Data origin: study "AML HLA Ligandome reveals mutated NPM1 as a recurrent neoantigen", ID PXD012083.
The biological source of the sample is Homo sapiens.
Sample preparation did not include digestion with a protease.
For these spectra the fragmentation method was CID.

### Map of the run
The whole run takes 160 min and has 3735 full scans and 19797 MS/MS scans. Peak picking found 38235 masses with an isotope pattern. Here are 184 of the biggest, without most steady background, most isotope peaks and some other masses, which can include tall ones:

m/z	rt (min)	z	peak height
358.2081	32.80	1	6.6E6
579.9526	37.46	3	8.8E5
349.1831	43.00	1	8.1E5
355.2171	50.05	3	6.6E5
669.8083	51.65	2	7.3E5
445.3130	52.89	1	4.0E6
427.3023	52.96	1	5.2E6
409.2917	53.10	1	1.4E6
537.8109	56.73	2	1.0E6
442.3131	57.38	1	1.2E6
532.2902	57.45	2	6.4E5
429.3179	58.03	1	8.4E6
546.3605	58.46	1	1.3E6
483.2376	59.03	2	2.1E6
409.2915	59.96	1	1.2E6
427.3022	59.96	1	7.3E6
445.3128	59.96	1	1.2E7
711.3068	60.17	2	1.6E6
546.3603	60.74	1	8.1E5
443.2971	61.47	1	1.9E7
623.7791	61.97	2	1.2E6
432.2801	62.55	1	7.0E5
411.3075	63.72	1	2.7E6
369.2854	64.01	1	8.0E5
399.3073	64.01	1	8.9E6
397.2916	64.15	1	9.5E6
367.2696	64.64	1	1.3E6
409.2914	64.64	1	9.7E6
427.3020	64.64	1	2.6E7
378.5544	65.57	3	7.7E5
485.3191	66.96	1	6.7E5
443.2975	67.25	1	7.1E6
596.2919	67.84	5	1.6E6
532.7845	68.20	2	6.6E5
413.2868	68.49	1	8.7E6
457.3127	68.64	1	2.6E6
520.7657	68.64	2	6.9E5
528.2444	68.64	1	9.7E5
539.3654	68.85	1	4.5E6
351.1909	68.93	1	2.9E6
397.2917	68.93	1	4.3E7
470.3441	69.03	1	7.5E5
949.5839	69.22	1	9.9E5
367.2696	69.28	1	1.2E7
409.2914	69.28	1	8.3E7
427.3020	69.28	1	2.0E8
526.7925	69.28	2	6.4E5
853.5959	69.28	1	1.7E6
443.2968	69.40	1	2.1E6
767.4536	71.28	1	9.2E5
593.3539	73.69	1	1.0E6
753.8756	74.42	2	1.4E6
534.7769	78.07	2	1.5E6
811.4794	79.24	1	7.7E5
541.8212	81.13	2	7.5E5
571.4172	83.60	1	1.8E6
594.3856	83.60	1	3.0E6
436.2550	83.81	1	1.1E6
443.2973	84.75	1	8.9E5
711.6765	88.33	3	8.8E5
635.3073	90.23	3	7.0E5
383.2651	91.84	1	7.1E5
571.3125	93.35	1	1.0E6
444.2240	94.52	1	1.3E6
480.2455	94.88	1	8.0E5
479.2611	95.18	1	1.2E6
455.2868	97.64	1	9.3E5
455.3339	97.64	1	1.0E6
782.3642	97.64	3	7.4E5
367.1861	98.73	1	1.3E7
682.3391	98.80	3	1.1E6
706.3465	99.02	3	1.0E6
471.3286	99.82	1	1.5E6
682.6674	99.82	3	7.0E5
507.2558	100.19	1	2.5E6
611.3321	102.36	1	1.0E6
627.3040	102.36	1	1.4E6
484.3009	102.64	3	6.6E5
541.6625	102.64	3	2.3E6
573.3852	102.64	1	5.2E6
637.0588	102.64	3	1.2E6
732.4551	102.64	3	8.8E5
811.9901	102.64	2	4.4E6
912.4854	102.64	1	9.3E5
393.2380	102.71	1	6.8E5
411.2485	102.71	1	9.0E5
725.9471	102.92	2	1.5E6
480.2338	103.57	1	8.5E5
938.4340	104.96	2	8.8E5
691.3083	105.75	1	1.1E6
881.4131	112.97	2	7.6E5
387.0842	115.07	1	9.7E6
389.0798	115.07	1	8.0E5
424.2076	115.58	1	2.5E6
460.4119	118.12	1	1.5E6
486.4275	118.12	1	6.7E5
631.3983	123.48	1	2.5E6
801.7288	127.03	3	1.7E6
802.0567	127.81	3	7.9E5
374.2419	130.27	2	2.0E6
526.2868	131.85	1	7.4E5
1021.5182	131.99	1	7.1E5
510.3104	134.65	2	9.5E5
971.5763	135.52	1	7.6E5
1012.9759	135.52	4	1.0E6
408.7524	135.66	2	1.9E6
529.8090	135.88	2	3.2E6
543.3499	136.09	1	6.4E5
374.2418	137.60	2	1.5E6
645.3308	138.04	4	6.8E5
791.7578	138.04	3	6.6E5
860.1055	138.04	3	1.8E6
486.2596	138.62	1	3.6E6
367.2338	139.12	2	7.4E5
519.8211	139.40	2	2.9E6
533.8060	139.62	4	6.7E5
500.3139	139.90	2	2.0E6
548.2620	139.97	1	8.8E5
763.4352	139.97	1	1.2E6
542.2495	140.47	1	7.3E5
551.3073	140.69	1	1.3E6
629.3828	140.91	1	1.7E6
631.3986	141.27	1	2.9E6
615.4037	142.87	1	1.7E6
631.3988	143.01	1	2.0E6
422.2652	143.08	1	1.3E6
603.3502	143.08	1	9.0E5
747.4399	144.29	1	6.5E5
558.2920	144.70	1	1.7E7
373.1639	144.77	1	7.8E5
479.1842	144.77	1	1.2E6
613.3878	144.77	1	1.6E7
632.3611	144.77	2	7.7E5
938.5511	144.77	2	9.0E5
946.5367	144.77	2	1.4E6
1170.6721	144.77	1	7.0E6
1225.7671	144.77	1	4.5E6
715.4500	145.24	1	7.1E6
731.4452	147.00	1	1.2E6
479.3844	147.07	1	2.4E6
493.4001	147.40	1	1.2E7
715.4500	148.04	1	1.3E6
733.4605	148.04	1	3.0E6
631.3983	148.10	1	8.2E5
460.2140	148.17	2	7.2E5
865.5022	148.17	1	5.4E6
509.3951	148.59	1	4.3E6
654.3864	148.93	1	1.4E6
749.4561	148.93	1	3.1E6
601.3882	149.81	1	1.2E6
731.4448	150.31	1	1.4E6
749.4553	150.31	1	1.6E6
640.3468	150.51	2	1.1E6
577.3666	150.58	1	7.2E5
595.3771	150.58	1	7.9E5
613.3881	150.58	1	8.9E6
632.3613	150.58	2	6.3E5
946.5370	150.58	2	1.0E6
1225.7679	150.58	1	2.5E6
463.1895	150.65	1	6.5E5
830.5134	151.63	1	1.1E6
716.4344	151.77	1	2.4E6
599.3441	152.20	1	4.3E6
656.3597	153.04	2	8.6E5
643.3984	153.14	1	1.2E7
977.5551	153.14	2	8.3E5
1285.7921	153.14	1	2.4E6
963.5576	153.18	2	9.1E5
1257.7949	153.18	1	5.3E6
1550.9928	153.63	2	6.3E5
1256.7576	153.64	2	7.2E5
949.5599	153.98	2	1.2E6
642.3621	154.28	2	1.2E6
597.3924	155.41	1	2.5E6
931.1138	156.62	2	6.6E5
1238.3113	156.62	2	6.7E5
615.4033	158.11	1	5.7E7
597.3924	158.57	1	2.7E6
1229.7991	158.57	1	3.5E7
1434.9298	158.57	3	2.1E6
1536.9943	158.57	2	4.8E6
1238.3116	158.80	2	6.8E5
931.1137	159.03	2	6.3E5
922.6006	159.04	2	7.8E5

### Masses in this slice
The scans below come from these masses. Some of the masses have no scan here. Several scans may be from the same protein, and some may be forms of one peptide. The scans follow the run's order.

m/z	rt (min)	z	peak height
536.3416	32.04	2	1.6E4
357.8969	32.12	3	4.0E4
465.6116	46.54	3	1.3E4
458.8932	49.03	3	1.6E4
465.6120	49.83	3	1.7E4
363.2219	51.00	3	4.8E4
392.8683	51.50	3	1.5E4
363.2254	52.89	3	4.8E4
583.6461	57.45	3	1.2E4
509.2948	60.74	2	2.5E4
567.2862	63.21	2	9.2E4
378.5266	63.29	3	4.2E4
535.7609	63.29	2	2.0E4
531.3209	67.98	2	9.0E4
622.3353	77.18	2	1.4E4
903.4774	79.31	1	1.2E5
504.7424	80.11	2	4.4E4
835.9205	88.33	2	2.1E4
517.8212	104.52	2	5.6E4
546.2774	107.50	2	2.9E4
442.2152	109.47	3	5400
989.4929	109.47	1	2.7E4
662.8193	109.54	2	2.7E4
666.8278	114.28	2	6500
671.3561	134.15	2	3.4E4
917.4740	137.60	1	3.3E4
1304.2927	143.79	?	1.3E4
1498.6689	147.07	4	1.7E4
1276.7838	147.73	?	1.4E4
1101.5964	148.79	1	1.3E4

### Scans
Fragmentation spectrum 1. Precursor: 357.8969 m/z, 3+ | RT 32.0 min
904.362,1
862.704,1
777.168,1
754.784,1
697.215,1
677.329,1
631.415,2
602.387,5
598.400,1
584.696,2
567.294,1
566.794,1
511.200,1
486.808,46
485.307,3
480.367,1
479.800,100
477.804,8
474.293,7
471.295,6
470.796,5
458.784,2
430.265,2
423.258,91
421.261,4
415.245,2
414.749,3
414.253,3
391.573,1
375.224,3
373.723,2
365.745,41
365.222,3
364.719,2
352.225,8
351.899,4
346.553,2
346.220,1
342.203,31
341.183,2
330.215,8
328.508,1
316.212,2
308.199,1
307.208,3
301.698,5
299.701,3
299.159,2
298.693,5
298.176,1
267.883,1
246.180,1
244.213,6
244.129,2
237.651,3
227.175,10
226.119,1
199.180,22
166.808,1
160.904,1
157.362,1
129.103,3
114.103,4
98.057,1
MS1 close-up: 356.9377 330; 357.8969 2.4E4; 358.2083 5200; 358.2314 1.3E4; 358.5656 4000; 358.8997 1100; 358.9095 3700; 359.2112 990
Peak annotations: 246.180 (y2), 375.224 (y3), 474.293 (y4), 237.651 (y4++), 602.387 (y5), 301.698 (y5++), 365.745 (y6++), 423.258 (y7++), 479.800 (y8++), 227.175 (b2), 342.203 (b3), 299.701 (b5++), 477.804 (b8++), 414.253 (y7-H2O++), 414.749 (y7-NH3++), 470.796 (y8-H2O++), 199.180 (a2), 352.225 (parent-NH3+++), 244.129 (DK internal), 471.295 (DKKV internal), 485.307 (LDKK internal)
Peptide candidates:
1. ILDKKVEKV - very strong, 99%
Source protein: Heat shock protein HSP 90-beta (HSP90AB1, P08238) (or a close relative)

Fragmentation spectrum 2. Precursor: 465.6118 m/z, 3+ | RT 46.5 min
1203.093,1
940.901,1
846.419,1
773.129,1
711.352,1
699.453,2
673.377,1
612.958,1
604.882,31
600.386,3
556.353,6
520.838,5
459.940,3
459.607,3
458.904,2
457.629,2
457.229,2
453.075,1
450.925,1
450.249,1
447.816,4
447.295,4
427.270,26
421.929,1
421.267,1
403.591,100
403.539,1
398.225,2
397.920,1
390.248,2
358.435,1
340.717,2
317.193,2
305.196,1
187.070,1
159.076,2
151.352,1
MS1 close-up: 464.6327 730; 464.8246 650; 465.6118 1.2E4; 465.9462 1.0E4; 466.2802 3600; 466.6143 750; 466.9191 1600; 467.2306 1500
Peak annotations: 317.193 (y3), 600.386 (y6), 699.453 (y7), 520.838 (y10++), 556.353 (y11++), 604.882 (y12++), 403.591 (y12+++), 427.270 (y13+++), 187.070 (b2), 398.225 (b8++), 159.076 (a2), 459.607 (parent-H2O+++), 459.940 (parent-NH3+++)
Peptide candidates:
1. DAPAGRKVGLIAAR - strong, 90%
Source protein: Large ribosomal subunit protein uL2 (RPL8, P62917)

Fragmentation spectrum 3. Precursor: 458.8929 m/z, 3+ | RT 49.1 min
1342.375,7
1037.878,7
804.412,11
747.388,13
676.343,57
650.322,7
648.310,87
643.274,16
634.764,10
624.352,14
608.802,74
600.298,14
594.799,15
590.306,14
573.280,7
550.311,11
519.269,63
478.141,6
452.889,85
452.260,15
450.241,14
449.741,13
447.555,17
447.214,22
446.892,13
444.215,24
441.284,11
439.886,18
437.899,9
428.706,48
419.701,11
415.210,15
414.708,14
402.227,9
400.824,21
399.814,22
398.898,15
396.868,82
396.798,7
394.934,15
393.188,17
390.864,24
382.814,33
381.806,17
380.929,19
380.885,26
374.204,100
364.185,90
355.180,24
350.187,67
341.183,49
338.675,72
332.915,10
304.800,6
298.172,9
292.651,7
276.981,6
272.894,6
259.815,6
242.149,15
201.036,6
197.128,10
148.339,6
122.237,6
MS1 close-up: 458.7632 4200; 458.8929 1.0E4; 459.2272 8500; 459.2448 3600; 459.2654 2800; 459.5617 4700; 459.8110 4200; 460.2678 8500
Peak annotations: 519.269 (y4), 648.310 (y5), 393.188 (y6++), 573.280 (y9++), 608.802 (y10++), 439.886 (y11+++), 590.306 (b6), 364.185 (b7++), 428.706 (b8++), 650.322 (y11-H2O++), 355.180 (b7-H2O++), 419.701 (b8-H2O++), 452.889 (parent-H2O+++)
Peptide candidates:
1. GTARFGHEGRTW - strong, 90%
Source protein: cAMP-dependent protein kinase type II-beta regulatory subunit (PRKAR2B, P31323)

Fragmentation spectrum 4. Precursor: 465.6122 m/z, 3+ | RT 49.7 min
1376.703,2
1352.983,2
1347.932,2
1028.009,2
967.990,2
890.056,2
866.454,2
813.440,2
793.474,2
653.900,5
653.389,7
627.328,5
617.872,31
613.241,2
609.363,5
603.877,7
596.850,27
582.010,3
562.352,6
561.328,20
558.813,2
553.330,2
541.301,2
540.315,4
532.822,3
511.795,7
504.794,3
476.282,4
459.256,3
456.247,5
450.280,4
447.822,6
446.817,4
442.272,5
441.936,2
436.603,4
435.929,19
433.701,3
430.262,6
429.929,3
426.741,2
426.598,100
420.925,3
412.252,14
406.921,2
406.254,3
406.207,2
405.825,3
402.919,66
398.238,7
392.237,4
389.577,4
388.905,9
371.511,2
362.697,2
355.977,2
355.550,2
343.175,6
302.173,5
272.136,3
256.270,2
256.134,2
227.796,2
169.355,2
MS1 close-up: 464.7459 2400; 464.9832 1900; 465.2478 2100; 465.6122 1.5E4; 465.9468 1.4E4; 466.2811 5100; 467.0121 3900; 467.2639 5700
Peak annotations: 562.352 (y12++), 272.136 (b2), 343.175 (b3), 256.134 (b5++), 362.697 (b7++), 426.741 (b8++), 476.282 (b9++), 504.794 (b10++), 561.328 (b11++), 617.872 (b12++), 653.389 (b13++), 609.363 (b12-NH3++)
Peptide candidates:
1. RDAPAGRKVGLIAA - very strong, 99%
Source protein: Large ribosomal subunit protein uL2 (RPL8, P62917)

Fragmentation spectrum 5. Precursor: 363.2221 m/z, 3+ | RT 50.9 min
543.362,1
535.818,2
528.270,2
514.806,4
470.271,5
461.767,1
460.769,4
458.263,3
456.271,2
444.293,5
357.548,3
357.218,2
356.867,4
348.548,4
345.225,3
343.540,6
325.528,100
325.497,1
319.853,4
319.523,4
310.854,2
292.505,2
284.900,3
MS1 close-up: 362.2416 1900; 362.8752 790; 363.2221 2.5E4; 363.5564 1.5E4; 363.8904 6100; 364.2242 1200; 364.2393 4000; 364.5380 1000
Peak annotations: 345.225 (y3), 444.293 (y4), 543.362 (y5), 528.270 (b4-NH3), 470.271 (b8-NH3++), 357.218 (parent-H2O+++), 357.548 (parent-NH3+++)
Peptide candidates:
1. RRMTVVGRL - strong, 90%
Source protein: FAS-associated factor 2 (FAF2, Q96CS3)

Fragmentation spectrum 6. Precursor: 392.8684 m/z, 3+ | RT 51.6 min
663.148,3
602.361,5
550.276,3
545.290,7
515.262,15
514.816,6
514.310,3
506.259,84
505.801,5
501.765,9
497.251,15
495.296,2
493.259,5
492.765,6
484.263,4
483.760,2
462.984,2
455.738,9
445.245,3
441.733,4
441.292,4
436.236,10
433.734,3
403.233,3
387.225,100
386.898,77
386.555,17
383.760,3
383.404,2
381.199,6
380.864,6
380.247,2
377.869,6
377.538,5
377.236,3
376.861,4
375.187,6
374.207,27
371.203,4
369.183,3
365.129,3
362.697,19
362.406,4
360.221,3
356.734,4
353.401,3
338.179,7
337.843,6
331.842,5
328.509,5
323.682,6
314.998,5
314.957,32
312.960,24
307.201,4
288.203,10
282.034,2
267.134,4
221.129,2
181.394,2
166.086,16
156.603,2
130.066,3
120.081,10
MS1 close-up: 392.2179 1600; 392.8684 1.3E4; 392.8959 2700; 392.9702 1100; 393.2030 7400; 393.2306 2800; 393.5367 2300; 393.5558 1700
Peak annotations: 166.086 (y1), 267.134 (y2), 501.765 (y7++), 545.290 (y8++), 362.697 (b6++), 455.738 (b7++), 506.259 (b8++), 492.765 (y7-H2O++), 493.259 (y7-NH3++), 497.251 (b8-H2O++), 120.081 (immonium F)
Peptide candidates:
1. SSQKRHWTF - very strong, 99%
Source protein: Cyclin-H (CCNH, P51946)

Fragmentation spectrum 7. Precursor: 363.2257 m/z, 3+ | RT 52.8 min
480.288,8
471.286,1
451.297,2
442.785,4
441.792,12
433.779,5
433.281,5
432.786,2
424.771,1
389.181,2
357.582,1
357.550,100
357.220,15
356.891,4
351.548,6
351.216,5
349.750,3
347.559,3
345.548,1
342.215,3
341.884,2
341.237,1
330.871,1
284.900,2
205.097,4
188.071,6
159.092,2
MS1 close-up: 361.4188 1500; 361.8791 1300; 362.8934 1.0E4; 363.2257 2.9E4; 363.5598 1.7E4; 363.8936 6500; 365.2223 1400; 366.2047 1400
Peak annotations: 205.097 (y1), 480.288 (y8++), 471.286 (y8-H2O++), 433.281 (b8-H2O++), 433.779 (b8-NH3++), 357.220 (parent-H2O+++), 357.550 (parent-NH3+++), 342.215 (NVK internal), 159.092 (immonium W)
Peptide candidates:
1. KAKTNVKLW - strong, 90%
Source protein: cAMP-dependent protein kinase type I-alpha regulatory subunit (PRKAR1A, P10644)

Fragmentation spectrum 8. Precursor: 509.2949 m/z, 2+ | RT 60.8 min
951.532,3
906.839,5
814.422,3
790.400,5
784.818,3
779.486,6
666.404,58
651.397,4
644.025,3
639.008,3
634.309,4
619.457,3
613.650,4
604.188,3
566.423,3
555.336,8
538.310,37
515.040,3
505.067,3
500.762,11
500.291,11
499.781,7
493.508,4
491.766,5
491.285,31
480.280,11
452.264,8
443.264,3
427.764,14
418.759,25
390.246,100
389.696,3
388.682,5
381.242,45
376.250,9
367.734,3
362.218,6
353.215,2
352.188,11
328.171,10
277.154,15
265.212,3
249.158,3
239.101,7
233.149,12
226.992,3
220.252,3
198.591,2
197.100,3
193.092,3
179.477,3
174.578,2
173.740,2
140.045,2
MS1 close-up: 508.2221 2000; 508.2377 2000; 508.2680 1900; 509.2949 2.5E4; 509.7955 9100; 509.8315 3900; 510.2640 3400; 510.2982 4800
Peak annotations: 239.101 (y2), 352.188 (y3), 480.280 (y4), 328.171 (b3), 538.310 (b5), 666.404 (b6), 779.486 (b7), 390.246 (b7++), 418.759 (b8++), 197.100 (b2-NH3), 381.242 (b7-H2O++), 500.291 (parent-H2O++)
Peptide candidates:
1. GRNPIKIGY - very strong, 99%
Source protein: Putative RNA-binding protein 15B (RBM15B, Q8NDT2)

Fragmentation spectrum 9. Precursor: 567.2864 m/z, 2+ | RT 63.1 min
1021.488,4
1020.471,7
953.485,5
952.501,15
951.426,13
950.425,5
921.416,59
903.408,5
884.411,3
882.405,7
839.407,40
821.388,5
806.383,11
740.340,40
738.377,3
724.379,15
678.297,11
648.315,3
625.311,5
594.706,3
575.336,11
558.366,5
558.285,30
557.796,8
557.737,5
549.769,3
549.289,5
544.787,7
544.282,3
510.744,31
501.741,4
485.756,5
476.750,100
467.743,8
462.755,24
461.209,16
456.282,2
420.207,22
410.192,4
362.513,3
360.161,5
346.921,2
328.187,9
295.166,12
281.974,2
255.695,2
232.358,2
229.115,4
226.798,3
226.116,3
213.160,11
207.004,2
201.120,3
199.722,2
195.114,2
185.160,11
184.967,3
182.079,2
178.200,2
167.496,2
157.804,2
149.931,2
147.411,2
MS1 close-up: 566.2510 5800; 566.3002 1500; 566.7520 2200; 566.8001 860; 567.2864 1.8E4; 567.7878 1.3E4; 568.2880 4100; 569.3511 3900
Peak annotations: 182.079 (y1), 295.166 (y2), 410.192 (y3), 678.297 (y5), 806.383 (y6), 921.416 (y7), 461.209 (y7++), 1020.471 (y8), 510.744 (y8++), 213.160 (b2), 328.187 (b3), 456.282 (b4), 724.379 (b6), 839.407 (b7), 420.207 (b7++), 952.501 (b8), 476.750 (b8++), 903.408 (y7-H2O), 501.741 (y8-H2O++), 575.336 (b5-H2O), 821.388 (b7-H2O), 467.743 (b8-H2O++), 558.285 (parent-H2O++), 360.161 (MDL internal)
Peptide candidates:
1. IVDKHMDLY - very strong, 99%
Source protein: Putative ATP-dependent RNA helicase TDRD12 (TDRD12, Q587J7)

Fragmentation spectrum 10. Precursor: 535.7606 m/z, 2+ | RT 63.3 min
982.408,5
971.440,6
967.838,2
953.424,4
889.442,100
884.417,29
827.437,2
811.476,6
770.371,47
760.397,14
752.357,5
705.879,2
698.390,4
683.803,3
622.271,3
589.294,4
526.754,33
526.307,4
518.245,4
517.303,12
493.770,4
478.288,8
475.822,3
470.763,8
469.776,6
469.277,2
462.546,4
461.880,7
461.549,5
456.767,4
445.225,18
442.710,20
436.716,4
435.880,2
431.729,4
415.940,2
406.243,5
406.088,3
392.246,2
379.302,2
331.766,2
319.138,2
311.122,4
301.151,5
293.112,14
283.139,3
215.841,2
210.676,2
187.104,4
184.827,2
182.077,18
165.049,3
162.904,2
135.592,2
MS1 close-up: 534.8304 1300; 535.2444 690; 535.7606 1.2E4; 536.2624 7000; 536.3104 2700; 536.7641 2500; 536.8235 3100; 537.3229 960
Peak annotations: 311.122 (y2), 770.371 (y6), 884.417 (y7), 442.710 (y7++), 971.440 (y8), 301.151 (b3), 760.397 (b7), 889.442 (b8), 445.225 (b8++), 293.112 (y2-H2O), 752.357 (y6-H2O), 953.424 (y8-H2O), 283.139 (b3-H2O), 436.716 (b8-NH3++), 526.754 (parent-H2O++), 589.294 (PKSFE internal)
Peptide candidates:
1. VSNPKSFEY - very strong, 99%
Source protein: Mitochondrial Rho GTPase 1 (RHOT1, Q8IXI2)

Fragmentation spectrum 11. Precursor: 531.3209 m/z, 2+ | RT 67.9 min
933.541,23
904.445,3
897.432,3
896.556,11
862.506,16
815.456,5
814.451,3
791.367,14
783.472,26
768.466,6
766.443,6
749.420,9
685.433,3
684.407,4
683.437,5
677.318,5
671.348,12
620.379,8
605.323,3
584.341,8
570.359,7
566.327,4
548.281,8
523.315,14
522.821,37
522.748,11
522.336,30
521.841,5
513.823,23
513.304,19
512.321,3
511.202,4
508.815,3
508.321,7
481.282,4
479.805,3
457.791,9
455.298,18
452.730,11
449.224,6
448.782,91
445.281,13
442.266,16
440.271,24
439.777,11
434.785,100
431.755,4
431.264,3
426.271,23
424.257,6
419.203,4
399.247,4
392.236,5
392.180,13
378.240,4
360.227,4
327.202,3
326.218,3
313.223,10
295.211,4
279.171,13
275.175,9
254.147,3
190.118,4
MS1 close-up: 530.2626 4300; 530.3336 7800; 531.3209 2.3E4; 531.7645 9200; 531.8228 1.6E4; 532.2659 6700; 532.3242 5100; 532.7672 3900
Peak annotations: 279.171 (y2), 378.240 (y3), 620.379 (y5), 749.420 (y6), 862.506 (y7), 431.755 (y7++), 933.541 (y8), 313.223 (b3), 442.266 (b4), 570.359 (b5), 684.407 (b6), 783.472 (b7), 392.236 (b7++), 896.556 (b8), 448.782 (b8++), 360.227 (y3-H2O), 295.211 (b3-H2O), 424.257 (b4-H2O), 766.443 (b7-NH3), 439.777 (b8-H2O++), 440.271 (b8-NH3++), 327.202 (NVL internal), 455.298 (KNVL internal)
Peptide candidates:
1. KAIEKNVLF - very strong, 99%
Source protein: cAMP-dependent protein kinase type I-alpha regulatory subunit (PRKAR1A, P10644)

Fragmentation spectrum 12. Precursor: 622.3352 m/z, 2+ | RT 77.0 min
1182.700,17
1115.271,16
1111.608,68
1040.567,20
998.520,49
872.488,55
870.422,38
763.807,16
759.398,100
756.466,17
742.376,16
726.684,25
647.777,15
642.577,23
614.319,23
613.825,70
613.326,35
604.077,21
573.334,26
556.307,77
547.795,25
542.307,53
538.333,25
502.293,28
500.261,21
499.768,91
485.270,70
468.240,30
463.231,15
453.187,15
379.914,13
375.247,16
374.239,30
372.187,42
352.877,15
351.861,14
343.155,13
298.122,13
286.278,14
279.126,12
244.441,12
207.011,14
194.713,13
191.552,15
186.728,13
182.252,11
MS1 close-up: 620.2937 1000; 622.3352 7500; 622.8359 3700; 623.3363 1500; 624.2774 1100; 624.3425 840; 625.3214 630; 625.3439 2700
Peak annotations: 374.239 (y3), 502.293 (y4), 573.334 (y5), 759.398 (y7), 872.488 (y8), 372.187 (b4), 485.270 (b5), 742.376 (b8), 870.422 (b9), 998.520 (b10), 499.768 (b10++), 1111.608 (b11), 556.307 (b11++), 468.240 (b5-NH3), 547.795 (b11-NH3++), 613.326 (parent-H2O++), 613.825 (parent-NH3++)
Peptide candidates:
1. SANVLGEAQKLN - very strong, 99%
Source protein: Immunoglobulin G-binding protein A (spa, P38507, Staphylococcus aureus), a common contaminant

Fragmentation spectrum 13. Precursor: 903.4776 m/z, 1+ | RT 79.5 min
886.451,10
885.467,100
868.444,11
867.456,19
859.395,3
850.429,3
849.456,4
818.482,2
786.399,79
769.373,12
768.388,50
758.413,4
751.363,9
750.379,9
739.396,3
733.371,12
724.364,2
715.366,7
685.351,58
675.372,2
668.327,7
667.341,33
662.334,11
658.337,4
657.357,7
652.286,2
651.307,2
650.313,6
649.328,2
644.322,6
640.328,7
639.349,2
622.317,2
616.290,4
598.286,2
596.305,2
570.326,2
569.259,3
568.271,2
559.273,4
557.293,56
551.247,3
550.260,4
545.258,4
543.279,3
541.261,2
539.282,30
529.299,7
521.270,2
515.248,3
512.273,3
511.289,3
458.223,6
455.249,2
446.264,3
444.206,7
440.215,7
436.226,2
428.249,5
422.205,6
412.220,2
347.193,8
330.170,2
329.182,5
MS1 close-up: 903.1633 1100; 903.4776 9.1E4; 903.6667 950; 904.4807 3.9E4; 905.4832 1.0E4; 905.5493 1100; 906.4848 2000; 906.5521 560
Peak annotations: 347.193 (y3), 446.264 (y4), 662.334 (y6), 733.371 (y7), 458.223 (b5), 557.293 (b6), 685.351 (b7), 786.399 (b8), 329.182 (y3-H2O), 428.249 (y4-H2O), 543.279 (y5-H2O), 644.322 (y6-H2O), 715.366 (y7-H2O), 440.215 (b5-H2O), 539.282 (b6-H2O), 667.341 (b7-H2O), 668.327 (b7-NH3), 768.388 (b8-H2O), 769.373 (b8-NH3), 529.299 (a6), 657.357 (a7), 885.467 (parent-H2O), 886.451 (parent-NH3), 444.206 (TDVQ internal)
Peptide candidates:
1. GLATDVQTV - very strong, 99%
Source protein: Proteasome subunit beta type-3 (PSMB3, P49720)

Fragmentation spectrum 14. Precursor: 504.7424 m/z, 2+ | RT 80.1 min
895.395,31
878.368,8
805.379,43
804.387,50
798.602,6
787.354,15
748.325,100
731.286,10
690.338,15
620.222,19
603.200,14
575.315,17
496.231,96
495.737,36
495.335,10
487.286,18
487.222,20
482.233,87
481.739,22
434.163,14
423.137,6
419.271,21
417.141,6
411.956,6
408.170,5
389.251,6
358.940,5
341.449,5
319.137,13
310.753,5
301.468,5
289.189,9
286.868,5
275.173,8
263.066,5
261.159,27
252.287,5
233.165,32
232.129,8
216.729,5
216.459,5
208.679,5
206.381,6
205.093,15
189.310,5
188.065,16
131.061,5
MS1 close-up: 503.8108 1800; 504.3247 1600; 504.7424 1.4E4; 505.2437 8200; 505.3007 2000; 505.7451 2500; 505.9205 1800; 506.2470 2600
Peak annotations: 205.093 (y1), 319.137 (y2), 434.163 (y3), 620.222 (y5), 748.325 (y6), 895.395 (y7), 261.159 (b2), 389.251 (b3), 575.315 (b5), 690.338 (b6), 804.387 (b7), 417.141 (y3-NH3), 603.200 (y5-NH3), 731.286 (y6-NH3), 878.368 (y7-NH3), 787.354 (b7-NH3), 233.165 (a2), 495.737 (parent-H2O++), 496.231 (parent-NH3++)
Peptide candidates:
1. IFKGEDNW - very strong, 99%
Source protein: Ankyrin repeat domain-containing protein 13A (ANKRD13A, Q8IZ07)

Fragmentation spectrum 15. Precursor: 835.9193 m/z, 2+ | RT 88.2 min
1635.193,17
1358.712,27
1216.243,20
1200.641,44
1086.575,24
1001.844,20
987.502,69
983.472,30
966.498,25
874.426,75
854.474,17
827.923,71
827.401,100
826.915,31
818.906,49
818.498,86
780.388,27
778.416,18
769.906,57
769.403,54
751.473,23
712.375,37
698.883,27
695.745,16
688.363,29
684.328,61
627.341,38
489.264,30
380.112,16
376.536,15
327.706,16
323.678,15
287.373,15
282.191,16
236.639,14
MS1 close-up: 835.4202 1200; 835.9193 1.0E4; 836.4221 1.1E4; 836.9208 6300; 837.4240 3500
Peak annotations: 489.264 (y4), 688.363 (y6), 874.426 (y8), 987.502 (y9), 1086.575 (y10), 1200.641 (y11), 1358.712 (y13), 684.328 (b7), 983.472 (b10), 712.375 (b14++), 769.403 (b15++), 780.388 (b8-NH3), 826.915 (parent-H2O++), 827.401 (parent-NH3++), 769.906 (b15++ M+1)
Peptide candidates:
1. PSQSANVLGEAQKLND - very strong, 99%
Source protein: Immunoglobulin G-binding protein A (spa, P38507, Staphylococcus aureus), a common contaminant

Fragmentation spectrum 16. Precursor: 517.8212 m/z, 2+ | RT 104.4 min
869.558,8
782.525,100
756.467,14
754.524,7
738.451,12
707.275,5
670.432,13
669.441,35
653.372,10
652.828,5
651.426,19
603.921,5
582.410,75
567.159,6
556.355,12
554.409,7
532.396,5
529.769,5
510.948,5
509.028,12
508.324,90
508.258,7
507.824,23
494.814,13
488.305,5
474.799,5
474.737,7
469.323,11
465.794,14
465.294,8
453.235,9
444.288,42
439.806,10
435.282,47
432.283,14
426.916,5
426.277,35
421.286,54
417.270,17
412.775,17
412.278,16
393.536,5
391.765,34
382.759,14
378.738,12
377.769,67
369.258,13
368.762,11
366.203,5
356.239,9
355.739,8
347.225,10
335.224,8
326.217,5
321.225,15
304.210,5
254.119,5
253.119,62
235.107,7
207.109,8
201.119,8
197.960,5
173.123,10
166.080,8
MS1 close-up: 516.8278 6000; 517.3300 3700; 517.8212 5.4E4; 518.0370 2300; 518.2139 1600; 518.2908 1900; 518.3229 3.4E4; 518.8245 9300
Peak annotations: 253.119 (y2), 366.203 (y3), 453.235 (y4), 356.239 (b3), 469.323 (b4), 582.410 (b5), 669.441 (b6), 335.224 (b6++), 782.525 (b7), 391.765 (b7++), 869.558 (b8), 435.282 (b8++), 235.107 (y2-H2O), 651.426 (b6-H2O), 326.217 (b6-H2O++), 382.759 (b7-H2O++), 426.277 (b8-H2O++)
Peptide candidates:
1. ARKLISISF - very strong, 98%
Source protein: TBC1 domain family member 2B (TBC1D2B, Q9UPU7)

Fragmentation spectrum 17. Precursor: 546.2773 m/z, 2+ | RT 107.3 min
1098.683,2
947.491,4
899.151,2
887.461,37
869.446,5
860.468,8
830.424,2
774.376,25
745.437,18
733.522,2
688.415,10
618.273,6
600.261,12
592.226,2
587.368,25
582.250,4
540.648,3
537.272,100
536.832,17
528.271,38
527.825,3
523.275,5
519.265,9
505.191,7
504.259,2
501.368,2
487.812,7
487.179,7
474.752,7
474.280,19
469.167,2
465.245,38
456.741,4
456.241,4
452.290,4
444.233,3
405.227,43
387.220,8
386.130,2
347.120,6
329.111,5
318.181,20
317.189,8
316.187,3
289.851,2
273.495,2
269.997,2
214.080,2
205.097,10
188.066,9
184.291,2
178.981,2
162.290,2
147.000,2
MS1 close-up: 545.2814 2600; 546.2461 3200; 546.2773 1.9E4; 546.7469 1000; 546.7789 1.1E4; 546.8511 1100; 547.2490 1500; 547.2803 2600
Peak annotations: 205.097 (y1), 318.181 (y2), 474.280 (y3), 587.368 (y4), 688.415 (y5), 745.437 (y6), 860.468 (y7), 947.491 (y8), 347.120 (b4), 505.191 (b6), 618.273 (b7), 774.376 (b8), 887.461 (b9), 444.233 (b9++), 465.245 (y8-H2O++), 214.080 (b3-H2O), 329.111 (b4-H2O), 386.130 (b5-H2O), 487.179 (b6-H2O), 600.261 (b7-H2O), 869.446 (b9-H2O), 537.272 (parent-H2O++)
Peptide candidates:
1. GSSDGTIRLW - very strong, 99%
Source protein: WD repeat-containing protein 48 (WDR48, Q8TAF3)

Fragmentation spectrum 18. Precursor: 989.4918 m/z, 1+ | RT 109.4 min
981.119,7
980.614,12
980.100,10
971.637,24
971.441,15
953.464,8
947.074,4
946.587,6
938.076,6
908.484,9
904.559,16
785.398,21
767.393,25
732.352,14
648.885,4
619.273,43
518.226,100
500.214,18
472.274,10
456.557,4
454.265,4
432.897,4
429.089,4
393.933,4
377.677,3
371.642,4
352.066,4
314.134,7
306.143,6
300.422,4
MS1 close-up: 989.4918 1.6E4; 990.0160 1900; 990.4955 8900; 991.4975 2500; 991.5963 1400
Peak annotations: 306.143 (y2), 518.226 (y4), 619.273 (y5), 732.352 (y6), 472.274 (b5), 785.398 (b8), 500.214 (y4-H2O), 454.265 (b5-H2O), 767.393 (b8-H2O), 314.134 (TPD internal)
Peptide candidates:
1. GTVITPDTW - very strong, 99%
Source protein: Cysteine-rich PDZ-binding protein (CRIPT, Q9P021)

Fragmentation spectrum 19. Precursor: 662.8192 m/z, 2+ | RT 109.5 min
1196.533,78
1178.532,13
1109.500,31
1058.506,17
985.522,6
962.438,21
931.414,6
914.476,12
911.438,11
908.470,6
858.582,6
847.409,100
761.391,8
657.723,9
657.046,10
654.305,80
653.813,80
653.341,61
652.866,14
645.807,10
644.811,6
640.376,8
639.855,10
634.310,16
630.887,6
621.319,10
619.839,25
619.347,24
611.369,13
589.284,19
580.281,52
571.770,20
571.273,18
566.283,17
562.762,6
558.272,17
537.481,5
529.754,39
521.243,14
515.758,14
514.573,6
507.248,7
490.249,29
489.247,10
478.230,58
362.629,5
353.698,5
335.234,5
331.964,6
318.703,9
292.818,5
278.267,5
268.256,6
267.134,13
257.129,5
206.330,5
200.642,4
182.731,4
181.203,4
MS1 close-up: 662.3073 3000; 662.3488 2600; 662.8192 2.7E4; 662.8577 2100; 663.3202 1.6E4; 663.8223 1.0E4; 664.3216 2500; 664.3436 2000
Peak annotations: 267.134 (y2), 847.409 (y6), 962.438 (y7), 1109.500 (y8), 1196.533 (y9), 478.230 (b4), 911.438 (b7), 1058.506 (b8), 529.754 (b8++), 580.281 (b9++), 1178.532 (y9-H2O), 521.243 (b8-NH3++), 571.273 (b9-H2O++), 571.770 (b9-NH3++), 653.813 (parent-H2O++), 654.305 (parent-NH3++)
Peptide candidates:
1. KSFDNRYFTF - very strong, 99%
Source protein: von Willebrand factor (VWF, P04275)

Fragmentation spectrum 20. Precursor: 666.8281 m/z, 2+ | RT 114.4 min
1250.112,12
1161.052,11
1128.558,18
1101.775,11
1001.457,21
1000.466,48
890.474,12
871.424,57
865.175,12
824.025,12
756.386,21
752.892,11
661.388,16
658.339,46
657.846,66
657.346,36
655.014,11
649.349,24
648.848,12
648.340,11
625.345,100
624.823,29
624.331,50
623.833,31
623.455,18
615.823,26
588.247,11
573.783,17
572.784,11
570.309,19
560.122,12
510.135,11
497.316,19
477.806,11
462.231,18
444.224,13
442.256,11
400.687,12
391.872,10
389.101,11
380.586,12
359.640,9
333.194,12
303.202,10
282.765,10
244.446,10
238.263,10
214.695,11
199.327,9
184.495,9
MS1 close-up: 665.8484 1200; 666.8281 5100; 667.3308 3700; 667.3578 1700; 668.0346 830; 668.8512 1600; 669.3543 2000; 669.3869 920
Peak annotations: 333.194 (y2), 462.231 (y3), 442.256 (b3), 570.309 (b4), 756.386 (b5), 871.424 (b6), 1000.466 (b7), 1128.558 (b8), 444.224 (y3-H2O)
Peptide candidates:
1. RVWQWDEKW - very strong, 99%
Source protein: Transcription elongation factor SPT6 (SUPT6H, Q7KZ85)

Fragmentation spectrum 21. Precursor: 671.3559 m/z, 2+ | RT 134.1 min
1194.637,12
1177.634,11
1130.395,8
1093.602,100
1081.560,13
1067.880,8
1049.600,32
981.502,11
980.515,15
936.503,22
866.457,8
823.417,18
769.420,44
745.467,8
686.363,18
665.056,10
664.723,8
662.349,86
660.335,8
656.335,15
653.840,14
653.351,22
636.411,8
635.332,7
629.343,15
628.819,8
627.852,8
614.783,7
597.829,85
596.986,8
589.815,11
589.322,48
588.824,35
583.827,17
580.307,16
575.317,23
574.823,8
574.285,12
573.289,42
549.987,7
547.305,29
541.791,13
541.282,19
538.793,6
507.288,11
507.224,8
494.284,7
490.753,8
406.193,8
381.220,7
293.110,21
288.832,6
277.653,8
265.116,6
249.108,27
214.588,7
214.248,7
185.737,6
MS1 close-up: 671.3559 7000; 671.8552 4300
Peak annotations: 249.108 (y2), 573.289 (y5), 686.363 (y6), 823.417 (y7), 936.503 (y8), 1049.600 (y9), 589.815 (y10++), 293.110 (b2), 406.193 (b3), 656.335 (b5), 769.420 (b6), 866.457 (b7), 980.515 (b8), 490.753 (b8++), 1093.602 (b9), 547.305 (b9++), 1194.637 (b10), 597.829 (b10++), 538.793 (b9-NH3++), 1177.634 (b10-NH3), 588.824 (b10-H2O++), 589.322 (b10-NH3++), 265.116 (a2), 662.349 (parent-H2O++)
Peptide candidates:
1. YEILHLPNLTE - very strong, 99%
Source protein: Immunoglobulin G-binding protein A (spa, P38507, Staphylococcus aureus), a common contaminant

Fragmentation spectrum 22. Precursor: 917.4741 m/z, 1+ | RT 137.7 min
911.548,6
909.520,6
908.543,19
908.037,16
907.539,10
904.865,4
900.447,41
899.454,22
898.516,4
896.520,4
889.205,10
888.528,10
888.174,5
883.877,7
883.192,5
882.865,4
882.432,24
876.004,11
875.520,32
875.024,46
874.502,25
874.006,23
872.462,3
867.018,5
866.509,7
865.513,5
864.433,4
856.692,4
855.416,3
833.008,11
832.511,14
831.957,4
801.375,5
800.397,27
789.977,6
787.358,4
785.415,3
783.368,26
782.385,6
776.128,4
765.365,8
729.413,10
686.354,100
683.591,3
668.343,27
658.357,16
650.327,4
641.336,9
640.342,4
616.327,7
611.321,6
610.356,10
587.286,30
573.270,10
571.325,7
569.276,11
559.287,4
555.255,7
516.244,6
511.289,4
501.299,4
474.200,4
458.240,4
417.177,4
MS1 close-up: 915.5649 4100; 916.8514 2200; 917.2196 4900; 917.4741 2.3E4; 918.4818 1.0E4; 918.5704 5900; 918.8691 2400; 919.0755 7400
Peak annotations: 501.299 (y5), 616.327 (y6), 729.413 (y7), 417.177 (b4), 474.200 (b5), 587.286 (b6), 686.354 (b7), 800.397 (b8), 569.276 (b6-H2O), 668.343 (b7-H2O), 782.385 (b8-H2O), 783.368 (b8-NH3), 559.287 (a6), 658.357 (a7), 899.454 (parent-H2O), 900.447 (parent-NH3)
Peptide candidates:
1. GMLDGLVNV - very strong, 99%
Source protein: DnaJ homolog subfamily C member 10 (DNAJC10, Q8IXB1)

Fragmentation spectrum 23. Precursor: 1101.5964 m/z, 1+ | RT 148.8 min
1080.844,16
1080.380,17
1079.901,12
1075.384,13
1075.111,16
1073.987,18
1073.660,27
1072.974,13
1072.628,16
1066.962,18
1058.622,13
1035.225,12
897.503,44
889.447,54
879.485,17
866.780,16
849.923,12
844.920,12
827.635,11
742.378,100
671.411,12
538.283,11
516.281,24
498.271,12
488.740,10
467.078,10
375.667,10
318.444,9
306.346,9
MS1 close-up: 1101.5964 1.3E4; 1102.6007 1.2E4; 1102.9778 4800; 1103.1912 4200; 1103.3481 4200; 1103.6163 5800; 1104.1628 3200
Peak annotations: 516.281 (y4), 742.378 (y6), 889.447 (y7), 897.503 (b8), 498.271 (y4-H2O), 879.485 (b8-H2O), 538.283 (PEPLT internal)
Peptide candidates:
1. VLFPEPLTW - very strong, 98%
Source protein: Monoacylglycerol lipase ABHD2 (ABHD2, P08910)

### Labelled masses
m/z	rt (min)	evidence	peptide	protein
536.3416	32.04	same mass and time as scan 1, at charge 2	ILDKKVEKV	HSP90AB1 (or a close relative)
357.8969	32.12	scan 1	ILDKKVEKV	HSP90AB1 (or a close relative)
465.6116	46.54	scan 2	DAPAGRKVGLIAAR	RPL8
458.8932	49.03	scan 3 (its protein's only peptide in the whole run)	GTARFGHEGRTW	PRKAR2B (rests on one peptide)
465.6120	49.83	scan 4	RDAPAGRKVGLIAA	RPL8
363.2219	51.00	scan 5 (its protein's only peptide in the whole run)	RRMTVVGRL	FAF2 (rests on one peptide)
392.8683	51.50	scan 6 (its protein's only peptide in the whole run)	SSQKRHWTF	CCNH (rests on one peptide)
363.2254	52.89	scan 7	KAKTNVKLW	PRKAR1A
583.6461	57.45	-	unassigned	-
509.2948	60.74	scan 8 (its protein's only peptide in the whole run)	GRNPIKIGY	RBM15B (rests on one peptide)
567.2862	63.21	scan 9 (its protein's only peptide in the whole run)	IVDKHMDLY	TDRD12 (rests on one peptide)
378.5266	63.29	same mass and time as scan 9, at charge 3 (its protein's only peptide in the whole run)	IVDKHMDLY	TDRD12 (rests on one peptide)
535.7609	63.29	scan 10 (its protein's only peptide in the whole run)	VSNPKSFEY	RHOT1 (rests on one peptide)
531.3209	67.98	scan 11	KAIEKNVLF	PRKAR1A
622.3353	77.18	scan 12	SANVLGEAQKLN	spa of Staphylococcus aureus, a contaminant
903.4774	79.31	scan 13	GLATDVQTV	PSMB3
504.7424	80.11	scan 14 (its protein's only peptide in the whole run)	IFKGEDNW	ANKRD13A (rests on one peptide)
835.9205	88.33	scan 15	PSQSANVLGEAQKLND	spa of Staphylococcus aureus, a contaminant
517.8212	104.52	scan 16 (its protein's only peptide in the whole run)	ARKLISISF	TBC1D2B (rests on one peptide)
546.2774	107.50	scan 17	GSSDGTIRLW	WDR48
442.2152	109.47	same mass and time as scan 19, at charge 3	KSFDNRYFTF	VWF
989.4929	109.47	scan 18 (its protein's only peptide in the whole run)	GTVITPDTW	CRIPT (rests on one peptide)
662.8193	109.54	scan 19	KSFDNRYFTF	VWF
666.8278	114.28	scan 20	RVWQWDEKW	SUPT6H
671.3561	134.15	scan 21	YEILHLPNLTE	spa of Staphylococcus aureus, a contaminant
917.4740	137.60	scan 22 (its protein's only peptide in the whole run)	GMLDGLVNV	DNAJC10 (rests on one peptide)
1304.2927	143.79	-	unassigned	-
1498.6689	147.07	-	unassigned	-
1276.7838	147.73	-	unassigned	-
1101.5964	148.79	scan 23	VLFPEPLTW	ABHD2

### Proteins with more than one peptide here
- Scans 2 and 4: 2 peptides of Large ribosomal subunit protein uL2 (RPL8, P62917). These scans cover residues 227-241 of its 257 residues.
- Scans 7 and 11: 2 peptides of cAMP-dependent protein kinase type I-alpha regulatory subunit (PRKAR1A, P10644). These scans cover residues 130-138 and 216-224 of its 381 residues.
- Scans 12, 15 and 21: 3 peptides of Immunoglobulin G-binding protein A (spa, P38507, Staphylococcus aureus), a common contaminant. These scans cover residues 72-87 and 283-293 of its 508 residues.